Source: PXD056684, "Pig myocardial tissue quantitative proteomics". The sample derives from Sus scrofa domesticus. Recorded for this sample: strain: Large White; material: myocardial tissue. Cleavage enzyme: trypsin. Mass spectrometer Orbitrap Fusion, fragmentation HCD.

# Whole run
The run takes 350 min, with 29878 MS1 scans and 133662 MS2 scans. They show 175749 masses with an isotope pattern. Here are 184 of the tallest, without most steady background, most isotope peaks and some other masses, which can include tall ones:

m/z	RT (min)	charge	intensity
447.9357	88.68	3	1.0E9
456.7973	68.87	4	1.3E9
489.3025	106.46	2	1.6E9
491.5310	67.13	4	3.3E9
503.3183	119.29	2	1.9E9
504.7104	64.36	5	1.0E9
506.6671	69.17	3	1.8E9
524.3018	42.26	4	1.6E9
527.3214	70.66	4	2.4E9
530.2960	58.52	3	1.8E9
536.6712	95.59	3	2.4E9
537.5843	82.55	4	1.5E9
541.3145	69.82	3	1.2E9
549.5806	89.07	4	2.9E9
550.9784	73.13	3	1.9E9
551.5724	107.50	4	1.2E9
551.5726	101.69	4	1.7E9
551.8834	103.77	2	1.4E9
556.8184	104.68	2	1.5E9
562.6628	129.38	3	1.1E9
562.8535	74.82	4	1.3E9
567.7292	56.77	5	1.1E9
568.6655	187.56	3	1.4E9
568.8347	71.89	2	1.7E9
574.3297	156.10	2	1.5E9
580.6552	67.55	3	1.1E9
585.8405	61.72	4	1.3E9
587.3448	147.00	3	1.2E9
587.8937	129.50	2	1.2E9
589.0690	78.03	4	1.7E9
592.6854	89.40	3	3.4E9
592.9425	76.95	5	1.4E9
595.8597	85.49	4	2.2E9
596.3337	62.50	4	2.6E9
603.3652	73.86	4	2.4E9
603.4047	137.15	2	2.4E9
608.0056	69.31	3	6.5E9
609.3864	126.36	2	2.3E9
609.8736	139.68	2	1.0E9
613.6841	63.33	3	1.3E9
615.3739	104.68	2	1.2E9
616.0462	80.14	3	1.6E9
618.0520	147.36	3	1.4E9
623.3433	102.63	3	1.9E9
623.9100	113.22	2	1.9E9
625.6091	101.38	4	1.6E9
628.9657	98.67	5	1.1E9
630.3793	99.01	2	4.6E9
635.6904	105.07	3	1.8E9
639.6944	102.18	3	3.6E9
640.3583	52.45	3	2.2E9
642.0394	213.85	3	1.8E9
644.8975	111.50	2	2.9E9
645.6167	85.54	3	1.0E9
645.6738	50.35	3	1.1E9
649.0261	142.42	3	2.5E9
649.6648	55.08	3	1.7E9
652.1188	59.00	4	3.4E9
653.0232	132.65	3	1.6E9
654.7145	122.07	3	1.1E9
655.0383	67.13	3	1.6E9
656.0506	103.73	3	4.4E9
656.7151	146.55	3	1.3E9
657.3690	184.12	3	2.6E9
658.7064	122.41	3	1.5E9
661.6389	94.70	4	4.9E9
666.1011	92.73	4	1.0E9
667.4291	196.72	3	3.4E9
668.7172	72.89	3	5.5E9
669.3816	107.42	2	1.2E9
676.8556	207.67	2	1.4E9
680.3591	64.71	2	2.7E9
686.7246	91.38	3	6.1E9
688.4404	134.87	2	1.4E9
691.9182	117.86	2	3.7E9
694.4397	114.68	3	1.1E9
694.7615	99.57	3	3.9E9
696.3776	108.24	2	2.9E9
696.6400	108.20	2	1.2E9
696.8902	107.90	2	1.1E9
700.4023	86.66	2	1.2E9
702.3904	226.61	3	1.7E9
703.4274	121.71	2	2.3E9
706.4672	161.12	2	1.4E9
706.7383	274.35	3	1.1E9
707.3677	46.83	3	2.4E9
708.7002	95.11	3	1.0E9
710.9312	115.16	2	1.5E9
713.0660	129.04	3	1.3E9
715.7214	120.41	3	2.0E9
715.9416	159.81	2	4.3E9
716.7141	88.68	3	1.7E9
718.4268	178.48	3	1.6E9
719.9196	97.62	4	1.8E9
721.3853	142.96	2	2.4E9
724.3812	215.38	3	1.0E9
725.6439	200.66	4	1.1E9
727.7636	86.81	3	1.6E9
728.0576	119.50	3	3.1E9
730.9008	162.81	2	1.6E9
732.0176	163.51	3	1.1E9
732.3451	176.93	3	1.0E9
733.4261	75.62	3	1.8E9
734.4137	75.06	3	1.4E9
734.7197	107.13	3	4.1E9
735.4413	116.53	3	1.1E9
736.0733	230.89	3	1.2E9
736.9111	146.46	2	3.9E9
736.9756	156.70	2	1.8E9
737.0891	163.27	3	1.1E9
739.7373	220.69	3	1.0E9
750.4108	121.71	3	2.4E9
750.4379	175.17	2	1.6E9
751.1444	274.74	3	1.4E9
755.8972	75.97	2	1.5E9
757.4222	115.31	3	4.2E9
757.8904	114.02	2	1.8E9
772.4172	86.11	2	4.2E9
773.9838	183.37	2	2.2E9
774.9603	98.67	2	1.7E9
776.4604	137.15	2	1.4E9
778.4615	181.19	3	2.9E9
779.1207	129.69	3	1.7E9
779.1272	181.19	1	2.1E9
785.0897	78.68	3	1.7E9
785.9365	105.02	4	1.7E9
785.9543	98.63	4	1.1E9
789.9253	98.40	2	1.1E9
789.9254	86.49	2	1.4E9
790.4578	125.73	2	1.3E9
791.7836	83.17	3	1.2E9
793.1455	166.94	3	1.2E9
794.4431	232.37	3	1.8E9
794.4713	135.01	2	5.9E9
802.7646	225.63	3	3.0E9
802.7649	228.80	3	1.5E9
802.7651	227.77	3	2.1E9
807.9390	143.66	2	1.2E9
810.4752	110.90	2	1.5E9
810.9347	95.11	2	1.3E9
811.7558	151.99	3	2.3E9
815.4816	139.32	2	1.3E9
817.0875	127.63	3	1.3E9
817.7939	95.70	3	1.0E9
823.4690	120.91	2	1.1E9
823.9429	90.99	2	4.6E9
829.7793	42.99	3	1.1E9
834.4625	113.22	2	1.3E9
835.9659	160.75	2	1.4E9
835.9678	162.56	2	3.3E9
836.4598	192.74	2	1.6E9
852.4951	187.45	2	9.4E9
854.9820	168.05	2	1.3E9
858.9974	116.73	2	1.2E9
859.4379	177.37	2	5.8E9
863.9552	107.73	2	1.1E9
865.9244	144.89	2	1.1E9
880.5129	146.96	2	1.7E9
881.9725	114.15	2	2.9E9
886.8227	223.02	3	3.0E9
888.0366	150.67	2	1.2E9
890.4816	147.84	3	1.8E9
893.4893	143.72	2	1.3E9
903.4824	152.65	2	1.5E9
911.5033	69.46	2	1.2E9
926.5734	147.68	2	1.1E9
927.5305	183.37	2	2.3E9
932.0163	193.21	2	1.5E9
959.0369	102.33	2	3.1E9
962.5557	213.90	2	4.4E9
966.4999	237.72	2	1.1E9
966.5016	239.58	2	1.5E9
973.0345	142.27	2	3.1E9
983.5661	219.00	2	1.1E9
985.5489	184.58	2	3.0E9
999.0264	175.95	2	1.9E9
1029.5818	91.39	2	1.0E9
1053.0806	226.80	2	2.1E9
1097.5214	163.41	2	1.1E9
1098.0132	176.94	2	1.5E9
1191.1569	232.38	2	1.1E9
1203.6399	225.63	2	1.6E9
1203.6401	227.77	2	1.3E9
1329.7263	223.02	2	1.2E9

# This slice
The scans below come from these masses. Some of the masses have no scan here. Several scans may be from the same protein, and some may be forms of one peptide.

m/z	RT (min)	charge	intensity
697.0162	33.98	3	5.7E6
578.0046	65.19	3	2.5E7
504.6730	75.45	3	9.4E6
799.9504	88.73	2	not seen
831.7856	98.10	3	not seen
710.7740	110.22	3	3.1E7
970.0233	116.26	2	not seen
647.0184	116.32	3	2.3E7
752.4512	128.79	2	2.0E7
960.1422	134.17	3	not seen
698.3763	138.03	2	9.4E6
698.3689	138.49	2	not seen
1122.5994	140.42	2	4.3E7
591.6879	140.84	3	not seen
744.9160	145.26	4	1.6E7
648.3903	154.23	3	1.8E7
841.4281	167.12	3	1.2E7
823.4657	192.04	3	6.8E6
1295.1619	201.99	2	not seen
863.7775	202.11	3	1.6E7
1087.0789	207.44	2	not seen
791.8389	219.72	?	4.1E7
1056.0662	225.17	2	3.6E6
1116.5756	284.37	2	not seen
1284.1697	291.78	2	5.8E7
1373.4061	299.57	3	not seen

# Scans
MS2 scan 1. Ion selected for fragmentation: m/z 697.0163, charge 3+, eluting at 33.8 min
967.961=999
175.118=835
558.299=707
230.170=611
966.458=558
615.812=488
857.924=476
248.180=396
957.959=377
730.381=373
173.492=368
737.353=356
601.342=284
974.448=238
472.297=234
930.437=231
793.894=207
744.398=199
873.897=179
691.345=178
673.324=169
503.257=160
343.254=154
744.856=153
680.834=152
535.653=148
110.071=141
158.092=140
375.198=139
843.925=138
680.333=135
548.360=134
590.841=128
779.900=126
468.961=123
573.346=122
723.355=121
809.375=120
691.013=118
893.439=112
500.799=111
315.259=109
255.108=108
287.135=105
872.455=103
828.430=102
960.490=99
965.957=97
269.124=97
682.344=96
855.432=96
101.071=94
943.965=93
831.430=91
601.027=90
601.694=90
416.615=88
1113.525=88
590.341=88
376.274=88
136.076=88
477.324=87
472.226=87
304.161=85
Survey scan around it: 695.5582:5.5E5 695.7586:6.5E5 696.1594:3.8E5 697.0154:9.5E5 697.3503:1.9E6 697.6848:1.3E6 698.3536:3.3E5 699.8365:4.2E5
Interpretation: (+229.16)-LEEEEDRSQQLQAER
Confidence: 99%
Source protein: Myosin-11 (A0A480J705)
Fragment ions:
175.118  y1 +R
304.161  y2 +E
375.198  y3 +A
503.257  y4 +Q
744.398  y6 +QL
872.455  y7 +Q
558.299  y9++ +RS
615.812  y10++ +D
680.333  y11++ +E
744.856  y12++ +E
809.375  y13++ +E
873.897  y14++ +E
343.254  b1 +(+229.16)-L
472.297  b2 +E
601.342  b3 +E
730.381  b4 +E
974.448  b6 +ED
673.324  b9++ +RSQ
737.353  b10++ +Q
793.894  b11++ +L
857.924  b12++ +Q
893.439  b13++ +A
957.959  b14++ +E
158.092  y1-NH3
287.135  y2-NH3
855.432  y7-NH3
1113.525  b7-NH3
315.259  a1
573.346  a3
691.013  parent-H2O+++
691.345  parent-NH3+++
101.071  immonium Q
230.170  intact tag
680.834  y11++ isotope

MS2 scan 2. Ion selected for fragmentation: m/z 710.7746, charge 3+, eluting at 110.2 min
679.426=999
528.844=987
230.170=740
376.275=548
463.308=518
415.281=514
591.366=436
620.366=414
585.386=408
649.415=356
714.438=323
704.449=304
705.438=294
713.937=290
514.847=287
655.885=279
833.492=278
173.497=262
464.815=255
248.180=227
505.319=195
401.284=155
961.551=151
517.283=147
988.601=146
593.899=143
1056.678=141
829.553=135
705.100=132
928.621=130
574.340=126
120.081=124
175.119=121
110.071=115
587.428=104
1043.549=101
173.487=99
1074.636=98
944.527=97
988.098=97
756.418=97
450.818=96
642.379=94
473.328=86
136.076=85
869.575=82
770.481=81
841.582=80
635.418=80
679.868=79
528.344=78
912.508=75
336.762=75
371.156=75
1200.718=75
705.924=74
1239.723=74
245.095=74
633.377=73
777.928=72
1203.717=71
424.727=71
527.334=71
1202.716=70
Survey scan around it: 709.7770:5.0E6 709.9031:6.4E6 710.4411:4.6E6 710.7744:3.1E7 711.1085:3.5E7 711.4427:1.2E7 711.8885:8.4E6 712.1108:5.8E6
Interpretation: (+229.16)-K(+229.16)LEVQLQELQSK(+229.16)
Confidence: 99%
Source protein: Myosin-11 (A0A480J705)
Fragment ions:
376.275  y1 +K(+229.16)
463.308  y2 +S
591.366  y3 +Q
704.449  y4 +L
833.492  y5 +E
961.551  y6 +Q
1074.636  y7 +L
587.428  b1 +(+229.16)-K(+229.16)
829.553  b3 +LE
415.281  b3++
928.621  b4 +V
464.815  b4++
1056.678  b5 +Q
528.844  b5++
585.386  b6++ +L
649.415  b7++ +Q
713.937  b8++ +E
770.481  b9++ +L
574.340  y3-NH3
944.527  y6-NH3
642.379  y9-H2O++
705.100  parent-NH3+++
230.170  intact tag
705.438  parent-NH3+++ isotope
714.438  b8++ isotope

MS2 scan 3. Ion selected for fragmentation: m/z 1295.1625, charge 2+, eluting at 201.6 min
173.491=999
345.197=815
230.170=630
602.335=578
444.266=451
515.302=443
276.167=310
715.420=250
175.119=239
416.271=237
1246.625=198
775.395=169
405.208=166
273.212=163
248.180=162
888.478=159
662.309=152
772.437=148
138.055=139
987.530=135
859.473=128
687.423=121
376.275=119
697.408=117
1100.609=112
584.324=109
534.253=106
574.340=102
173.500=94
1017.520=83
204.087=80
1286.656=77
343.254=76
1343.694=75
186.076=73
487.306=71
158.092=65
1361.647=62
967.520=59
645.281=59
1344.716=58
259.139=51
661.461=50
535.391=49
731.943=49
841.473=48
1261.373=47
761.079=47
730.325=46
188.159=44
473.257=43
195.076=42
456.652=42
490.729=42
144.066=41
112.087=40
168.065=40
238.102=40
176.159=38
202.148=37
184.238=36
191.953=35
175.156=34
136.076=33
Interpretation: (+229.16)-DVASLGSQLQDTQELLQEETR
Confidence: 99%
Source protein: Myosin-11 (A0A480J705)
Fragment ions:
175.119  y1 +R
276.167  y2 +T
405.208  y3 +E
534.253  y4 +E
662.309  y5 +Q
775.395  y6 +L
888.478  y7 +L
1017.520  y8 +E
1246.625  y10 +TQ
1361.647  y11 +D
345.197  b1 +(+229.16)-D
444.266  b2 +V
515.302  b3 +A
602.335  b4 +S
715.420  b5 +L
772.437  b6 +G
859.473  b7 +S
987.530  b8 +Q
1100.609  b9 +L
1343.694  b11 +QD
158.092  y1-NH3
259.139  y2-NH3
645.281  y5-NH3
584.324  b4-H2O
697.408  b5-H2O
416.271  a2
487.306  a3
574.340  a4
687.423  a5
1286.656  parent-NH3++
112.087  immonium R-NH3
230.170  intact tag

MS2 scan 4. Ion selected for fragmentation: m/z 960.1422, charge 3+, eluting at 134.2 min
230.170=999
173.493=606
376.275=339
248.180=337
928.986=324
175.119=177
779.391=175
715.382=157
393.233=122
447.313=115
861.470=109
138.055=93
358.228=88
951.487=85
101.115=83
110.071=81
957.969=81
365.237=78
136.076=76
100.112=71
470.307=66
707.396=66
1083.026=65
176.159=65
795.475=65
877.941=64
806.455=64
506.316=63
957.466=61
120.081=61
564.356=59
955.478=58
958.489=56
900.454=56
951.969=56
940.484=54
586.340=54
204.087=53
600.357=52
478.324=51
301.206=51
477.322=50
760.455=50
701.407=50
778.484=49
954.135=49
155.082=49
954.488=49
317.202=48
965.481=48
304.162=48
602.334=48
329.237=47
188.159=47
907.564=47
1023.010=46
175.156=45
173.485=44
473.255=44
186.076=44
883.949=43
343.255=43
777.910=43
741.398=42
Interpretation: (+229.16)-QLEDERNSLQDQLDEEMEAK(+229.16)
Confidence: 90%
Source protein: Myosin-11 (A0A480J705)
Fragment ions:
376.275  y1 +K(+229.16)
447.313  y2 +A
707.396  y4 +ME
965.481  y6 +EE
358.228  b1 +(+229.16)-Q
600.357  b3 +LE
715.382  b4 +D
779.391  b11++
957.466  b14++ +QLD
954.135  parent-H2O+++
230.170  intact tag
957.969  b14++ isotope

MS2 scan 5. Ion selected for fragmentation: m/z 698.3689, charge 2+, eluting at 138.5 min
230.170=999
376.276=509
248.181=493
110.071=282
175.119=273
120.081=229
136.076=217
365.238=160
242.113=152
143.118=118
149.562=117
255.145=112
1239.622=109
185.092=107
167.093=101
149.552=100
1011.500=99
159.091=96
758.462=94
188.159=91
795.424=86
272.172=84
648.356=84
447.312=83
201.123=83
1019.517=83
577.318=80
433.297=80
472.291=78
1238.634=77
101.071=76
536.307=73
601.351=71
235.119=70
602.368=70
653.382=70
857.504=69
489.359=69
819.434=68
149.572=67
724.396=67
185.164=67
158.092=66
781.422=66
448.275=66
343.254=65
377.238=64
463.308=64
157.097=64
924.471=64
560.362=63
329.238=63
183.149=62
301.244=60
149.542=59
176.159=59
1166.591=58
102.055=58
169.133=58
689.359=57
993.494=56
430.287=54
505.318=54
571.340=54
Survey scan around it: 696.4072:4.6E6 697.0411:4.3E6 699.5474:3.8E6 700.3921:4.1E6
Interpretation: (+229.16)-FAEAFESIPR
Confidence: 90%
Source protein: T-complex protein 1 subunit theta (A0A480YFM9)
Fragment ions:
175.119  y1 +R
272.172  y2 +P
472.291  y4 +SI
819.434  y7 +AFE
1019.517  y9 +AE
377.238  b1 +(+229.16)-F
448.275  b2 +A
577.318  b3 +E
648.356  b4 +A
795.424  b5 +F
924.471  b6 +E
1011.500  b7 +S
158.092  y1-NH3
255.145  y2-NH3
993.494  b7-H2O
102.055  immonium E
120.081  immonium F
230.170  intact tag

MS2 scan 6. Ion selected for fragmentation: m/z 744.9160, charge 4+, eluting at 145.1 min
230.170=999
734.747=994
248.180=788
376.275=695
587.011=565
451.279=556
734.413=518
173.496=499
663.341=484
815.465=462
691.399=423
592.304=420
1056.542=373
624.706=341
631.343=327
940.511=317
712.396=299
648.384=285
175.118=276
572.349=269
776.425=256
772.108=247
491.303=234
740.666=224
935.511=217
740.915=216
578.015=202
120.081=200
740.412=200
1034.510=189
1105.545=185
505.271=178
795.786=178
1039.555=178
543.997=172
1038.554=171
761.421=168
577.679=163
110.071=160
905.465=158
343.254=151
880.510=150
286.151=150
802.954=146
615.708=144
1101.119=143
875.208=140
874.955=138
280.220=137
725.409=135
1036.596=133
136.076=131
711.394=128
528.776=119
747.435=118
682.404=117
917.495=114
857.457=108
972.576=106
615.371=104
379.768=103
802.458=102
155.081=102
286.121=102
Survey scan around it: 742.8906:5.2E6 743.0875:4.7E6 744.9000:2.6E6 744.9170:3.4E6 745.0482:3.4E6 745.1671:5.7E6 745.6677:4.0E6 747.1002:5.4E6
Interpretation: (+229.16)-K(+229.16)QADLEK(+229.16)EELAEELASSVSGR
Confidence: 99%
Source protein: Myosin-11 (A0A480J705)
Fragment ions:
175.118  y1 +R
505.271  y5
592.304  y6 +S
663.341  y7 +A
776.425  y8 +L
905.465  y9 +E
1034.510  y10 +E
1105.545  y11 +A
917.495  y15++
1038.554  y17++ +LE
451.279  b4++
543.997  b8+++
587.011  b9+++ +E
624.706  b10+++ +L
648.384  b11+++ +A
1036.596  b12++ +E
691.399  b12+++
1101.119  b13++ +E
734.413  b13+++
772.108  b14+++ +L
795.786  b15+++ +A
740.412  parent-H2O++++
740.666  parent-NH3++++
230.170  intact tag
734.747  b13+++ isotope
740.915  parent-NH3++++ isotope

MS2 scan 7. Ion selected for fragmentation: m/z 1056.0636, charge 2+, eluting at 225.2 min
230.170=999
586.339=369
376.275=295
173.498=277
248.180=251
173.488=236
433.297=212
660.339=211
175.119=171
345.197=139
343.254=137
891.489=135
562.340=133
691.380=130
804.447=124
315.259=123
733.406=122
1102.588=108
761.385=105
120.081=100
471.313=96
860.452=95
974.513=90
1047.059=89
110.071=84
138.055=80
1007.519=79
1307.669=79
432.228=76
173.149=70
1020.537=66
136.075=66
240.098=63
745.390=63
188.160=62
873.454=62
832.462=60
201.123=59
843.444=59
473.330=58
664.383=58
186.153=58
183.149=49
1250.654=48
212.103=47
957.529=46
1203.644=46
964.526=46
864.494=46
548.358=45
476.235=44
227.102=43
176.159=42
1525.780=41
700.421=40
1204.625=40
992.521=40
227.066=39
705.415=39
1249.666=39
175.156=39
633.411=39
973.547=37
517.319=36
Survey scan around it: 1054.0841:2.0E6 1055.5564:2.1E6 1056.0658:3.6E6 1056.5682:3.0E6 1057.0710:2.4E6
Interpretation: (+229.16)-LQDFASTVESLEEGK(+229.16)
Confidence: 99%
Source protein: Myosin-11 (A0A480J705)
Fragment ions:
376.275  y1 +K(+229.16)
433.297  y2 +G
562.340  y3 +E
691.380  y4 +E
1020.537  y7 +ESL
1525.780  y12
343.254  b1 +(+229.16)-L
471.313  b2 +Q
586.339  b3 +D
733.406  b4 +F
804.447  b5 +A
992.521  b7 +ST
1307.669  b10 +VES
1102.588  y8-NH3
1203.644  y9-NH3
873.454  b6-H2O
974.513  b7-H2O
315.259  a1
705.415  a4
964.526  a7
1047.059  parent-H2O++
120.081  immonium F
230.170  intact tag
Probable co-eluting peptide: (+229.16)-DSLDTVFPSSGPEFILR (2+), giving y1 175.119, b2 432.228, y4 548.358, b4 660.339, b5 761.385, b6 860.452, b7 1007.519

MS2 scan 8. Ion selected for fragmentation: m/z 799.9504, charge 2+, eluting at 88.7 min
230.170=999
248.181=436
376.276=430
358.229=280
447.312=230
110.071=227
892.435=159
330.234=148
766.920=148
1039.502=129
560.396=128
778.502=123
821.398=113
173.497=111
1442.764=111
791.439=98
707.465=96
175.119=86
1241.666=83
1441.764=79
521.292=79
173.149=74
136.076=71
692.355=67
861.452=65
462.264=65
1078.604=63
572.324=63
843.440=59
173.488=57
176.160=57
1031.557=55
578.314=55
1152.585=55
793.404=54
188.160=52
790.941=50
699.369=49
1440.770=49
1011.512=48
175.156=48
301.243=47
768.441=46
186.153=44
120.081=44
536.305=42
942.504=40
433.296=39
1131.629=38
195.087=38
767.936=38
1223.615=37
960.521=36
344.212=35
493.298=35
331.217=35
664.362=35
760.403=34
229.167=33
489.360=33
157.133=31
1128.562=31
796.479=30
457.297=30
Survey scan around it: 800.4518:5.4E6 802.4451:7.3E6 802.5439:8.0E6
Interpretation: (+229.16)-QYGNEAFLAK(+229.16)
Confidence: 99%
Source protein: T-complex protein 1 subunit theta (A0A480YFM9)
Fragment ions:
376.276  y1 +K(+229.16)
447.312  y2 +A
560.396  y3 +L
707.465  y4 +F
778.502  y5 +A
1078.604  y8 +GNE
1241.666  y9 +Y
358.229  b1 +(+229.16)-Q
521.292  b2 +Y
578.314  b3 +G
692.355  b4 +N
821.398  b5 +E
892.435  b6 +A
1039.502  b7 +F
1152.585  b8 +L
1223.615  b9 +A
330.234  a1
493.298  a2
664.362  a4
793.404  a5
1011.512  a7
790.941  parent-H2O++
791.439  parent-NH3++
120.081  immonium F
136.076  immonium Y
230.170  intact tag
Probable co-eluting peptide: (+229.16)-NLDSTTVAVHGEEIYC(+57.02)K(+229.16) (3+), giving b2 457.297, y2 536.305, b3 572.324, y3 699.369, b5 760.403, b6 861.452, b7 960.521, b8 1031.557

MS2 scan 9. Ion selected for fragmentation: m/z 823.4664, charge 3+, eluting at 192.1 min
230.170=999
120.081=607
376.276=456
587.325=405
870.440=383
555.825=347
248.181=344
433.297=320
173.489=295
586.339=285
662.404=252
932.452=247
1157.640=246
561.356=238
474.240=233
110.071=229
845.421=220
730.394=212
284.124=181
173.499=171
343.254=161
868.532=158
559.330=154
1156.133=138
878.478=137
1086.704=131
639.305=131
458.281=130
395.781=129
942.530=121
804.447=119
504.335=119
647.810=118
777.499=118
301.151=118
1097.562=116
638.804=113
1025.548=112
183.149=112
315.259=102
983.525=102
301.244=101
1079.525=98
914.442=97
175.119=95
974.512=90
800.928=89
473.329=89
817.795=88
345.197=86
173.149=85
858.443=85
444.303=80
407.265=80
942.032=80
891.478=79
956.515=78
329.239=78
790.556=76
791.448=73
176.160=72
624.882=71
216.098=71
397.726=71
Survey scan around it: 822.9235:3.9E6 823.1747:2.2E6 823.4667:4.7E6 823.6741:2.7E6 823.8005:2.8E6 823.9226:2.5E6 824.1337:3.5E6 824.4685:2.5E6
Compared with scan 7, the neutral mass is about 357.26 Da heavier. The peaks in common include that scan's b1, b3, b5 and y1. Moved by the same mass: that scan's y2 to 790.556 (y3 here).
Interpretation: (+229.16)-LQDFASTVESLEEGK(+229.16)K(+229.16)
Confidence: 90%
Source protein: Myosin-11 (A0A480J705)
Fragment ions:
376.276  y1 +K(+229.16)
790.556  y3 +GK(+229.16)
395.781  y3++
624.882  y7++
942.032  y13++
343.254  b1 +(+229.16)-L
586.339  b3 +QD
804.447  b5 +FA
891.478  b6 +S
974.512  b7-H2O
315.259  a1
817.795  parent-NH3+++
120.081  immonium F
230.170  intact tag
942.530  y13++ isotope

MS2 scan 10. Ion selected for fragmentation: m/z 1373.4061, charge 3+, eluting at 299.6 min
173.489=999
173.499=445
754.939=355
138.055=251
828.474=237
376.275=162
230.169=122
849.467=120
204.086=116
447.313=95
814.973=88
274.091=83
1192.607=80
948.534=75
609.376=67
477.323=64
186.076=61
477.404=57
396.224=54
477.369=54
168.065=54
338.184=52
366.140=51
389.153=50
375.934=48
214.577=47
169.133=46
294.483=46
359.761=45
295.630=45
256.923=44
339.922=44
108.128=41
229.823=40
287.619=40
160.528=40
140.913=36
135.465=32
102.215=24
Interpretation: not identified

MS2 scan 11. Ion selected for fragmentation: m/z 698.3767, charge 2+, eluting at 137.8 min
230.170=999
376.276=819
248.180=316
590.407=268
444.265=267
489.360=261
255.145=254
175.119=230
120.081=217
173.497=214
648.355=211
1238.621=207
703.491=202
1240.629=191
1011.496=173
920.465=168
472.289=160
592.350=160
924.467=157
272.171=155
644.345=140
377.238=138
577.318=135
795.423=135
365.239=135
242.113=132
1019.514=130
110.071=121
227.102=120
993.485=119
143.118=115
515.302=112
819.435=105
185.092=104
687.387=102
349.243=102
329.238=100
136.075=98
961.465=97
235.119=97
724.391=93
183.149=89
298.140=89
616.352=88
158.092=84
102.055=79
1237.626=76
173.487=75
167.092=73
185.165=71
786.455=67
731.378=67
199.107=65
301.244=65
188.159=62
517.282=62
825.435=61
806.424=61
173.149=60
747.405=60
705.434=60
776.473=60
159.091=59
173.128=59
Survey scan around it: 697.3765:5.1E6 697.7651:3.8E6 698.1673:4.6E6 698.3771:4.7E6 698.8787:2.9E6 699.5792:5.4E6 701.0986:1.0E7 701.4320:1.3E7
Same precursor as scan 5. Shared peaks include that scan's b5, b6, b7, y1, y2, y4, y7 and y9.
Interpretation: (+229.16)-FAEAFESIPR
Confidence: 99%
Source protein: T-complex protein 1 subunit theta (A0A480YFM9)
Fragment ions:
175.119  y1 +R
272.171  y2 +P
472.289  y4 +SI
819.435  y7 +AFE
1019.514  y9 +AE
377.238  b1 +(+229.16)-F
577.318  b3 +AE
648.355  b4 +A
795.423  b5 +F
924.467  b6 +E
1011.496  b7 +S
158.092  y1-NH3
255.145  y2-NH3
731.378  y6-NH3
993.485  b7-H2O
349.243  a1
102.055  immonium E
120.081  immonium F
230.170  intact tag

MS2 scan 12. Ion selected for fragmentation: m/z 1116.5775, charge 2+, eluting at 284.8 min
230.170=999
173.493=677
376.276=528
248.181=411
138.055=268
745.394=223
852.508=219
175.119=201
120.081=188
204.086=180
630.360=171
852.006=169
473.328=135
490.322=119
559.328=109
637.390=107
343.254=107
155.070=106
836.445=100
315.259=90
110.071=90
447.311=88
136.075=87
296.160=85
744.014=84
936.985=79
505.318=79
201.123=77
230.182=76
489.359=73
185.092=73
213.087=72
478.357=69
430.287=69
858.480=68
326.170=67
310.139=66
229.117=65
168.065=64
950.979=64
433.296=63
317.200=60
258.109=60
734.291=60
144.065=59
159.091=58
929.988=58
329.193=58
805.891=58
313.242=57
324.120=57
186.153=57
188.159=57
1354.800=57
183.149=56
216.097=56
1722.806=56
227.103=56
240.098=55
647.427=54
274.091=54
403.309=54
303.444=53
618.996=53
Interpretation: (+229.16)-SLEADLMQLQEDLAAAER
Confidence: 90%
Source protein: Myosin-11 (A0A480J705)
Fragment ions:
175.119  y1 +R
317.200  b1 +(+229.16)-S
430.287  b2 +L
559.328  b3 +E
630.360  b4 +A
745.394  b5 +D
858.480  b6 +L
230.170  intact tag

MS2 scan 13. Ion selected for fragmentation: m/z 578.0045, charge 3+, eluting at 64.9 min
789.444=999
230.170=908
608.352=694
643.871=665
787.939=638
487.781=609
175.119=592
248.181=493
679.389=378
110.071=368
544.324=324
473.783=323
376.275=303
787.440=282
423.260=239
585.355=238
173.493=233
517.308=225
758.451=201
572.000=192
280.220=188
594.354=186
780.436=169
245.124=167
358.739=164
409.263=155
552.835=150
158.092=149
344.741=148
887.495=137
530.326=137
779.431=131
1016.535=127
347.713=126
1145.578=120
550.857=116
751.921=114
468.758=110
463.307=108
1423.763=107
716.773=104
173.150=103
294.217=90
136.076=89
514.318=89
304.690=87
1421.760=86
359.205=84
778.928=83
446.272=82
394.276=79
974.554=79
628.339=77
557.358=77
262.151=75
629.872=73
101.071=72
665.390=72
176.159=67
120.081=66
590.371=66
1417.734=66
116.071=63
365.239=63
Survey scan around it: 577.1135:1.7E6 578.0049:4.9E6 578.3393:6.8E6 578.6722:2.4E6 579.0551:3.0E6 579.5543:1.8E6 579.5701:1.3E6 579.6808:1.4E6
Interpretation: (+229.16)-K(+229.16)EEELQAALSR
Confidence: 99%
Source protein: Myosin-11 (A0A480J705)
Fragment ions:
175.119  y1 +R
262.151  y2 +S
446.272  y4 +AL
517.308  y5 +A
758.451  y7 +LQ
887.495  y8 +E
1016.535  y9 +E
1145.578  y10 +E
294.217  b1++ +(+229.16)-K(+229.16)
358.739  b2++ +E
423.260  b3++ +E
974.554  b4 +E
487.781  b4++
544.324  b5++ +L
608.352  b6++ +Q
643.871  b7++ +A
679.389  b8++ +A
158.092  y1-NH3
245.124  y2-NH3
628.339  y6-NH3
572.000  parent-H2O+++
101.071  immonium Q
230.170  intact tag

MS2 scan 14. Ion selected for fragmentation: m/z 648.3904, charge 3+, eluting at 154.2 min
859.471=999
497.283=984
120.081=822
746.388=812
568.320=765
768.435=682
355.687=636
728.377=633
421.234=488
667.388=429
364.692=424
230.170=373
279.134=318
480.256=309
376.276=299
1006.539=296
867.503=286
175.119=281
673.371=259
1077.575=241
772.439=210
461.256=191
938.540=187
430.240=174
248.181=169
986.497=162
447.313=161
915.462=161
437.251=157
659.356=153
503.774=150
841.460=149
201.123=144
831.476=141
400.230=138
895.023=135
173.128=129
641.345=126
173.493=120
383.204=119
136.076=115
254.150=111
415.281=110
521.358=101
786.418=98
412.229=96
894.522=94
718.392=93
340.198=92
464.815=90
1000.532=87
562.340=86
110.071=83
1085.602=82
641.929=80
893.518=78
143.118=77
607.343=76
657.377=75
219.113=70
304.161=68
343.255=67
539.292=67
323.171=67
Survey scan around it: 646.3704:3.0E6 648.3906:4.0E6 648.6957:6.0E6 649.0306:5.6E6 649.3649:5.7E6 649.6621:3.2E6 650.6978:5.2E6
Interpretation: (+229.16)-LK(+229.16)EVLLQVEEER
Confidence: 90%
Source protein: Myosin-11 (A0A480J705)
Fragment ions:
175.119  y1 +R
304.161  y2 +E
343.255  b1 +(+229.16)-L
415.281  b3++ +K(+229.16)E
464.815  b4++ +V
521.358  b5++ +L
641.929  b7++ +LQ
230.170  intact tag
Probable co-eluting peptide: (+229.16)-SSGPTSLFAVTVAPPGAR (3+), giving y4 400.230, b3 461.256, y5 497.283, y6 568.320, b5 659.356, y7 667.388, b6 746.388, y8 768.435, b7 859.471, y9 867.503, y10 938.540, b8 1006.539, b9 1077.575

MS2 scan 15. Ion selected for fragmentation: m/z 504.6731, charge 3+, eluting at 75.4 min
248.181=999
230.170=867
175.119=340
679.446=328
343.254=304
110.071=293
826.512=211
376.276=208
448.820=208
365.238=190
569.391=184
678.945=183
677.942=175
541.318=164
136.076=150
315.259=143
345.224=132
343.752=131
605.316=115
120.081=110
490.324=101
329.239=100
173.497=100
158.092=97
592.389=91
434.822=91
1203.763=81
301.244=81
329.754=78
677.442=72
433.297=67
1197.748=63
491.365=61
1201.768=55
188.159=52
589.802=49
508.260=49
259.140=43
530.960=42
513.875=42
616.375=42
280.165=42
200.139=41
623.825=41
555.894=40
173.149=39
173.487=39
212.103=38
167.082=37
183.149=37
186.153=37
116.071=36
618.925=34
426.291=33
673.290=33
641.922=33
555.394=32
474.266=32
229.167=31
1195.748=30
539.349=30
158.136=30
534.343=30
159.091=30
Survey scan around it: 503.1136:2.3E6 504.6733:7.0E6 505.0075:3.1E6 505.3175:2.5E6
Interpretation: (+229.16)-VK(+229.16)PLLQVTR
Confidence: 99%
Source protein: Myosin-11 (A0A480J705)
Fragment ions:
175.119  y1 +R
616.375  y5
365.238  y6++ +L
826.512  y7 +P
592.389  y8++ +K(+229.16)
329.239  b1 +(+229.16)-V
343.752  b2++ +K(+229.16)
448.820  b4++ +PL
569.391  b6++ +LQ
618.925  b7++ +V
158.092  y1-NH3
259.140  y2-NH3
301.244  a1
230.170  intact tag

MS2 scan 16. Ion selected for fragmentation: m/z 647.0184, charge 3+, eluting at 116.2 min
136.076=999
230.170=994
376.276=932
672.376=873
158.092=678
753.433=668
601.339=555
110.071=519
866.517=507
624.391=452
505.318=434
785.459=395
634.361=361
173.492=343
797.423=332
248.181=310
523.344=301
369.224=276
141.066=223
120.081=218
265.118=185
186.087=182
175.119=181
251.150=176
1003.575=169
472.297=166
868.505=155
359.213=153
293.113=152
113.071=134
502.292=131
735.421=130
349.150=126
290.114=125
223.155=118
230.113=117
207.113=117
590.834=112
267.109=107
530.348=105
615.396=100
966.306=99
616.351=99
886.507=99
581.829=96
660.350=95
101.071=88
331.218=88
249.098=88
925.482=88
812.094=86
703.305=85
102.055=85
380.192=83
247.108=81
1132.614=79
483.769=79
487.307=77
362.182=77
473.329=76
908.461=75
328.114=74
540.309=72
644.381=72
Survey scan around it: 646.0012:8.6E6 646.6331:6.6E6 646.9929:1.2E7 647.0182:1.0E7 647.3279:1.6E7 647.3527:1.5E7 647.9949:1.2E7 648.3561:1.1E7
Interpretation: (+229.16)-EIEALTQQYEEK(+229.16)
Confidence: 99%
Source protein: Myosin-11 (A0A480J705)
Fragment ions:
376.276  y1 +K(+229.16)
505.318  y2 +E
634.361  y3 +E
797.423  y4 +Y
925.482  y5 +Q
359.213  b1 +(+229.16)-E
472.297  b2 +I
601.339  b3 +E
672.376  b4 +A
785.459  b5 +L
886.507  b6 +T
487.307  y2-H2O
616.351  y3-H2O
908.461  y5-NH3
868.505  b6-H2O
331.218  a1
644.381  a4
101.071  immonium Q
102.055  immonium E
136.076  immonium Y
230.170  intact tag

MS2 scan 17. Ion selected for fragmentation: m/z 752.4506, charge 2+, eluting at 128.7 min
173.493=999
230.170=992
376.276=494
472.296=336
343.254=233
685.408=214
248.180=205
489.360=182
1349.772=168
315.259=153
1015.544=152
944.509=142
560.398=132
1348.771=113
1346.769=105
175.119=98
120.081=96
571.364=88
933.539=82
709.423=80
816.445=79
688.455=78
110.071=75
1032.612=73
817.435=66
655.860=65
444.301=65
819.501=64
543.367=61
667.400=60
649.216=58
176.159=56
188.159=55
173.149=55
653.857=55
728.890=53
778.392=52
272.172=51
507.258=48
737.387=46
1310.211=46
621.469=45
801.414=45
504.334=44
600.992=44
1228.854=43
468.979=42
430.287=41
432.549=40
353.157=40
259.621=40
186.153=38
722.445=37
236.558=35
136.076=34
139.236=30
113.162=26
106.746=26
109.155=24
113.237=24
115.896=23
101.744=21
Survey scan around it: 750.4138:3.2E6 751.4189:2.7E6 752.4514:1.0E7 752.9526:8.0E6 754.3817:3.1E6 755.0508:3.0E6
Interpretation: (+229.16)-LEVNMQALK(+229.16)
Confidence: 99%
Source protein: Myosin-11 (A0A480J705)
Fragment ions:
376.276  y1 +K(+229.16)
489.360  y2 +L
560.398  y3 +A
688.455  y4 +Q
819.501  y5 +M
933.539  y6 +N
1032.612  y7 +V
343.254  b1 +(+229.16)-L
472.296  b2 +E
571.364  b3 +V
685.408  b4 +N
816.445  b5 +M
944.509  b6 +Q
1015.544  b7 +A
667.400  b4-H2O
315.259  a1
444.301  a2
543.367  a3
230.170  intact tag

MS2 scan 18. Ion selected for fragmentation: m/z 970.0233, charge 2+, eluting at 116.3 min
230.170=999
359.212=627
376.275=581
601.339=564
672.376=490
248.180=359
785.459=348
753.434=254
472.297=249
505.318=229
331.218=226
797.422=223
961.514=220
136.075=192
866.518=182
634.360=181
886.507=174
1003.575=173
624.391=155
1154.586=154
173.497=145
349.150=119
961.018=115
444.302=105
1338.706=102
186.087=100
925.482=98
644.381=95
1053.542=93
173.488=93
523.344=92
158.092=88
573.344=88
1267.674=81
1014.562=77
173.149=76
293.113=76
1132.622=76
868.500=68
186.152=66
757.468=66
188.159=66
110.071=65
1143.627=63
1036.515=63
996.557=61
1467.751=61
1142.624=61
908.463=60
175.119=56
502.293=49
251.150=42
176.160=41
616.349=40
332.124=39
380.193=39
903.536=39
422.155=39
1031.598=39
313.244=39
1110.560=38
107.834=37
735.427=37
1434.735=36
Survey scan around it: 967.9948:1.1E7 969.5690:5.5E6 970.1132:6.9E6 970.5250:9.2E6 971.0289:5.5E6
The same neutral mass as scan 16, at another charge and at about the same time. The peaks in common include scan 16's b4, b5, b6, y1, y2, y3, y4 and y5.
Interpretation: (+229.16)-EIEALTQQYEEK(+229.16)
Confidence: 99%
Source protein: Myosin-11 (A0A480J705)
Fragment ions:
376.275  y1 +K(+229.16)
505.318  y2 +E
634.360  y3 +E
797.422  y4 +Y
925.482  y5 +Q
1053.542  y6 +Q
1154.586  y7 +T
1267.674  y8 +L
1338.706  y9 +A
1467.751  y10 +E
359.212  b1 +(+229.16)-E
472.297  b2 +I
601.339  b3 +E
672.376  b4 +A
785.459  b5 +L
886.507  b6 +T
1014.562  b7 +Q
1142.624  b8 +Q
1434.735  b10 +YE
616.349  y3-H2O
908.463  y5-NH3
1036.515  y6-NH3
868.500  b6-H2O
996.557  b7-H2O
331.218  a1
444.302  a2
573.344  a3
644.381  a4
757.468  a5
961.018  parent-H2O++
961.514  parent-NH3++
293.113  int. YE
422.155  int. YEE
136.075  immonium Y
230.170  intact tag
1143.627  b8 isotope

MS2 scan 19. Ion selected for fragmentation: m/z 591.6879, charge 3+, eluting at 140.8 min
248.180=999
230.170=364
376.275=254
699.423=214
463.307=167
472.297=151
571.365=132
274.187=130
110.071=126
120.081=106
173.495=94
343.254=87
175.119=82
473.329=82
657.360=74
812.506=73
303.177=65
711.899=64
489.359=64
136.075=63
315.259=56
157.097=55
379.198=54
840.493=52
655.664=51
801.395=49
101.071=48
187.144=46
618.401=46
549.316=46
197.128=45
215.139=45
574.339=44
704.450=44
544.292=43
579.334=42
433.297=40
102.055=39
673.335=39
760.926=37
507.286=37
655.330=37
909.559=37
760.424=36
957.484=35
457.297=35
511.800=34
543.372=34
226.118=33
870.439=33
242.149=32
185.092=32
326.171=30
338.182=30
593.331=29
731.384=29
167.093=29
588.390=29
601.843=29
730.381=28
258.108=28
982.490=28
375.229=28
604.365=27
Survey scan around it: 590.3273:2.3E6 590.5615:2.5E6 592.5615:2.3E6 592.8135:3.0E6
Relative to scan 2, this peptide measures about 357.26 Da lighter. Recurring here: scan 2's y1, y2 and y4. Moved by the same mass: that scan's b3 to 472.297 (b2 here), b4 to 571.365 (b3 here), b5 to 699.423 (b4 here).
Interpretation: (+229.16)-LEVQLQELQSK(+229.16)
Confidence: 99%
Source protein: Myosin-11 (A0A480J705)
Fragment ions:
376.275  y1 +K(+229.16)
463.307  y2 +S
704.450  y4 +LQ
343.254  b1 +(+229.16)-L
472.297  b2 +E
571.365  b3 +V
699.423  b4 +Q
812.506  b5 +L
574.339  y3-NH3
315.259  a1
543.372  a3
101.071  immonium Q
102.055  immonium E
230.170  intact tag

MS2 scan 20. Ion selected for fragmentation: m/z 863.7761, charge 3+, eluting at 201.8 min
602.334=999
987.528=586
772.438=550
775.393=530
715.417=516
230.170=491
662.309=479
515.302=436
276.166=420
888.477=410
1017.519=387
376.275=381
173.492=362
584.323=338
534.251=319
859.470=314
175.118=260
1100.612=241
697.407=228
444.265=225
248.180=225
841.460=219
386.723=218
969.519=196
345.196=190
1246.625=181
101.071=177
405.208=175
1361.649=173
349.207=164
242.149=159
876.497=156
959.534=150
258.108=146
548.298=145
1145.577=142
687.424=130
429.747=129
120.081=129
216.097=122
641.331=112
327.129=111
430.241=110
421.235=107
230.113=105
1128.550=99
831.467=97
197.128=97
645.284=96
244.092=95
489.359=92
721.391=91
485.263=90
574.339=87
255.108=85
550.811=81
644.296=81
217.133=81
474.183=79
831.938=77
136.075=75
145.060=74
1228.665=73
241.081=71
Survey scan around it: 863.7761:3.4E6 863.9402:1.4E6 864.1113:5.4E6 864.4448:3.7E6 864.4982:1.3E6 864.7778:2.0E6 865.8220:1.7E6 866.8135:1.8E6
The same neutral mass as scan 3, in a different charge state and at about the same time. Shared peaks include scan 3's y3, y4, y5, y6, y7, y8, y10 and y11.
Interpretation: (+229.16)-DVASLGSQLQDTQELLQEETR
Confidence: 99%
Source protein: Myosin-11 (A0A480J705)
Fragment ions:
175.118  y1 +R
276.166  y2 +T
405.208  y3 +E
534.251  y4 +E
662.309  y5 +Q
775.393  y6 +L
888.477  y7 +L
1017.519  y8 +E
1145.577  y9 +Q
1246.625  y10 +T
1361.649  y11 +D
345.196  b1 +(+229.16)-D
444.265  b2 +V
515.302  b3 +A
602.334  b4 +S
715.417  b5 +L
772.438  b6 +G
859.470  b7 +S
987.528  b8 +Q
1100.612  b9 +L
1228.665  b10 +Q
644.296  y5-H2O
645.284  y5-NH3
1128.550  y9-NH3
584.323  b4-H2O
697.407  b5-H2O
841.460  b7-H2O
969.519  b8-H2O
574.339  a4
687.424  a5
959.534  a8
145.060  int. GS
216.097  int. SQ
230.113  int. TQ
242.149  int. QL
244.092  int. QD
258.108  int. QE
474.183  int. DTQE
101.071  immonium Q
230.170  intact tag

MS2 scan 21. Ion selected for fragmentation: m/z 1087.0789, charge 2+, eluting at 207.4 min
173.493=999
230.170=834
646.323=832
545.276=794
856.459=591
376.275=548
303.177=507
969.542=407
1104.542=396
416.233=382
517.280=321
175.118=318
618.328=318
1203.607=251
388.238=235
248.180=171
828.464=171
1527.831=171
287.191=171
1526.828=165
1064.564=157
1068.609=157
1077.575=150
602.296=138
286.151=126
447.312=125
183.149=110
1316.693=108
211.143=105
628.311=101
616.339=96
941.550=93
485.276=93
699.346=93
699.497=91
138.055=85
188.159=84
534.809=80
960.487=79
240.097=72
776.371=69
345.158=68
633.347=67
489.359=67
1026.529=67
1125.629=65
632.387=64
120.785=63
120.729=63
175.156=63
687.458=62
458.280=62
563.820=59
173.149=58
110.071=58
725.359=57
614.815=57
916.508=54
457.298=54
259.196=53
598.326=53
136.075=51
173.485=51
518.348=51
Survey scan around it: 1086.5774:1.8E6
Interpretation: unassigned
Several fragments fit a peptide of similar m/z: (+229.16)-GEETPIIVGSALC(+57.02)ALEQR (2+), giving y1 175.118, y2 303.177, b2 416.233, b3 545.276, y5 616.339, b4 646.323, y6 776.371, b6 856.459, y8 960.487, b7 969.542, b8 1068.609, y10 1104.542, b9 1125.629, y11 1203.607, y12 1316.693, y14 1526.828

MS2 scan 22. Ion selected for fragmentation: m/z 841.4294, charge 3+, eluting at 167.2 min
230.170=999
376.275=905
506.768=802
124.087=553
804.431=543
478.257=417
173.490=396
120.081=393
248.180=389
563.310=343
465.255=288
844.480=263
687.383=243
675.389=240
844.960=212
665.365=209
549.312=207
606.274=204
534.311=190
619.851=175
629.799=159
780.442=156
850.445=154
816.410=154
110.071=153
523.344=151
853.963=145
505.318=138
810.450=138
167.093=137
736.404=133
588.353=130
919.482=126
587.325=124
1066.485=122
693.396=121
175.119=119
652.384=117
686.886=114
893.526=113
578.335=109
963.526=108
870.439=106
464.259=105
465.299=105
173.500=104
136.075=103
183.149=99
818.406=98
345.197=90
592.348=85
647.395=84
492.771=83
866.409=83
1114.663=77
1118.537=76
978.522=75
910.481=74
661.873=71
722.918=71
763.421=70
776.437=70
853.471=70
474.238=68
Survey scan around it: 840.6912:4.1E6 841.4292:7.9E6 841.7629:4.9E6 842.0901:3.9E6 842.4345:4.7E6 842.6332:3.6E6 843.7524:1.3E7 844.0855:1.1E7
Interpretation: (+229.16)-NM(+15.99)DPLNDNVTSLLNASSDK(+229.16)
Confidence: 99%
Source protein: Myosin-11 (A0A480J705)
Fragment ions:
376.275  y1 +K(+229.16)
578.335  y3 +SD
665.365  y4 +S
736.404  y5 +A
850.445  y6 +N
963.526  y7 +L
910.481  y15++
606.274  b3 +(+229.16)-NM(+15.99)D
816.410  b5 +PL
230.170  intact tag

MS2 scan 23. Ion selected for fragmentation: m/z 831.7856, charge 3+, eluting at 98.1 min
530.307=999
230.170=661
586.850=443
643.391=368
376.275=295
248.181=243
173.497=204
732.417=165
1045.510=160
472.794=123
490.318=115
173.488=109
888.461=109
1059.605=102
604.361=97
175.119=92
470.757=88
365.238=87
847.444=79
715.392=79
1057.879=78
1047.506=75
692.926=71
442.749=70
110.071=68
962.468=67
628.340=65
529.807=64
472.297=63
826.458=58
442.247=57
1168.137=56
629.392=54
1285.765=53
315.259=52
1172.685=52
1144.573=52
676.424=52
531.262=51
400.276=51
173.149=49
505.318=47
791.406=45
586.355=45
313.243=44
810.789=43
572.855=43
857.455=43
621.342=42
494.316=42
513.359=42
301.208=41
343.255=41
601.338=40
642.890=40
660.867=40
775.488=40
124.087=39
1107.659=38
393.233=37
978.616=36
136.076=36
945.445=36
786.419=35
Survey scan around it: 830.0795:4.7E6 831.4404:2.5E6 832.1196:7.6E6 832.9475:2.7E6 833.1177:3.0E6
Interpretation: (+229.16)-K(+229.16)LEDDILVM(+15.99)DDQNNK(+229.16)
Confidence: 99%
Source protein: Myosin-11 (A0A480J705)
Fragment ions:
376.275  y1 +K(+229.16)
490.318  y2 +N
604.361  y3 +N
732.417  y4 +Q
847.444  y5 +D
962.468  y6 +D
472.794  b4++
1059.605  b5 +D
530.307  b5++
1172.685  b6 +I
586.850  b6++
1285.765  b7 +L
643.391  b7++
692.926  b8++ +V
715.392  y4-NH3
945.445  y6-NH3
1045.510  y7-CH4SO
1144.573  y8-CH4SO
230.170  intact tag

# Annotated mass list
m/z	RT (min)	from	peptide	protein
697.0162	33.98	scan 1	(+229.16)-LEEEEDRSQQLQAER	Myosin-11 (A0A480J705)
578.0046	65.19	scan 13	(+229.16)-K(+229.16)EEELQAALSR	Myosin-11 (A0A480J705)
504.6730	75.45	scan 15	(+229.16)-VK(+229.16)PLLQVTR	Myosin-11 (A0A480J705)
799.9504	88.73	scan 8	(+229.16)-QYGNEAFLAK(+229.16)	T-complex protein 1 subunit theta (A0A480YFM9)
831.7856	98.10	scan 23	(+229.16)-K(+229.16)LEDDILVM(+15.99)DDQNNK(+229.16)	Myosin-11 (A0A480J705)
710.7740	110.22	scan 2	(+229.16)-K(+229.16)LEVQLQELQSK(+229.16)	Myosin-11 (A0A480J705)
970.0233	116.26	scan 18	(+229.16)-EIEALTQQYEEK(+229.16)	Myosin-11 (A0A480J705)
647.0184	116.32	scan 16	(+229.16)-EIEALTQQYEEK(+229.16)	Myosin-11 (A0A480J705)
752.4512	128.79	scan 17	(+229.16)-LEVNMQALK(+229.16)	Myosin-11 (A0A480J705)
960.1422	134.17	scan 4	(+229.16)-QLEDERNSLQDQLDEEMEAK(+229.16)	Myosin-11 (A0A480J705)
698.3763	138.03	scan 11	(+229.16)-FAEAFESIPR	T-complex protein 1 subunit theta (A0A480YFM9)
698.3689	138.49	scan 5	(+229.16)-FAEAFESIPR	T-complex protein 1 subunit theta (A0A480YFM9)
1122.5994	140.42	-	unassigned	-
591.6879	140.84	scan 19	(+229.16)-LEVQLQELQSK(+229.16)	Myosin-11 (A0A480J705)
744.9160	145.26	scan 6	(+229.16)-K(+229.16)QADLEK(+229.16)EELAEELASSVSGR	Myosin-11 (A0A480J705)
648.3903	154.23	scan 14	(+229.16)-LK(+229.16)EVLLQVEEER	Myosin-11 (A0A480J705)
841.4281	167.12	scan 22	(+229.16)-NM(+15.99)DPLNDNVTSLLNASSDK(+229.16)	Myosin-11 (A0A480J705)
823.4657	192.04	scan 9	(+229.16)-LQDFASTVESLEEGK(+229.16)K(+229.16)	Myosin-11 (A0A480J705)
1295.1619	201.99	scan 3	(+229.16)-DVASLGSQLQDTQELLQEETR	Myosin-11 (A0A480J705)
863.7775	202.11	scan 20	(+229.16)-DVASLGSQLQDTQELLQEETR	Myosin-11 (A0A480J705)
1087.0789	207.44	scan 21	unassigned	-
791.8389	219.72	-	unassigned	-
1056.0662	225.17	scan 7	(+229.16)-LQDFASTVESLEEGK(+229.16)	Myosin-11 (A0A480J705)
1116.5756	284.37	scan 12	(+229.16)-SLEADLMQLQEDLAAAER	Myosin-11 (A0A480J705)
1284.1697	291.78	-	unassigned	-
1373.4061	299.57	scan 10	unassigned	-

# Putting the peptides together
- Scans 1, 2, 3, 4, 6, 7, 9, 12, 13, 14, 15, 16, 17, 18, 19, 20, 22 and 23: 16 peptides of Myosin-11 (A0A480J705). These scans cover residues 588-606, 834-842, 924-938, 975-989, 1081-1091, 1249-1260, 1302-1322, 1333-1352, 1373-1388, 1393-1404, 1558-1566, 1677-1694, 1697-1717 and 1844-1855 of its 1965 residues.
- Scans 5, 8 and 11: 2 peptides of T-complex protein 1 subunit theta (A0A480YFM9). These scans cover residues 172-181 and 449-458 of its 556 residues.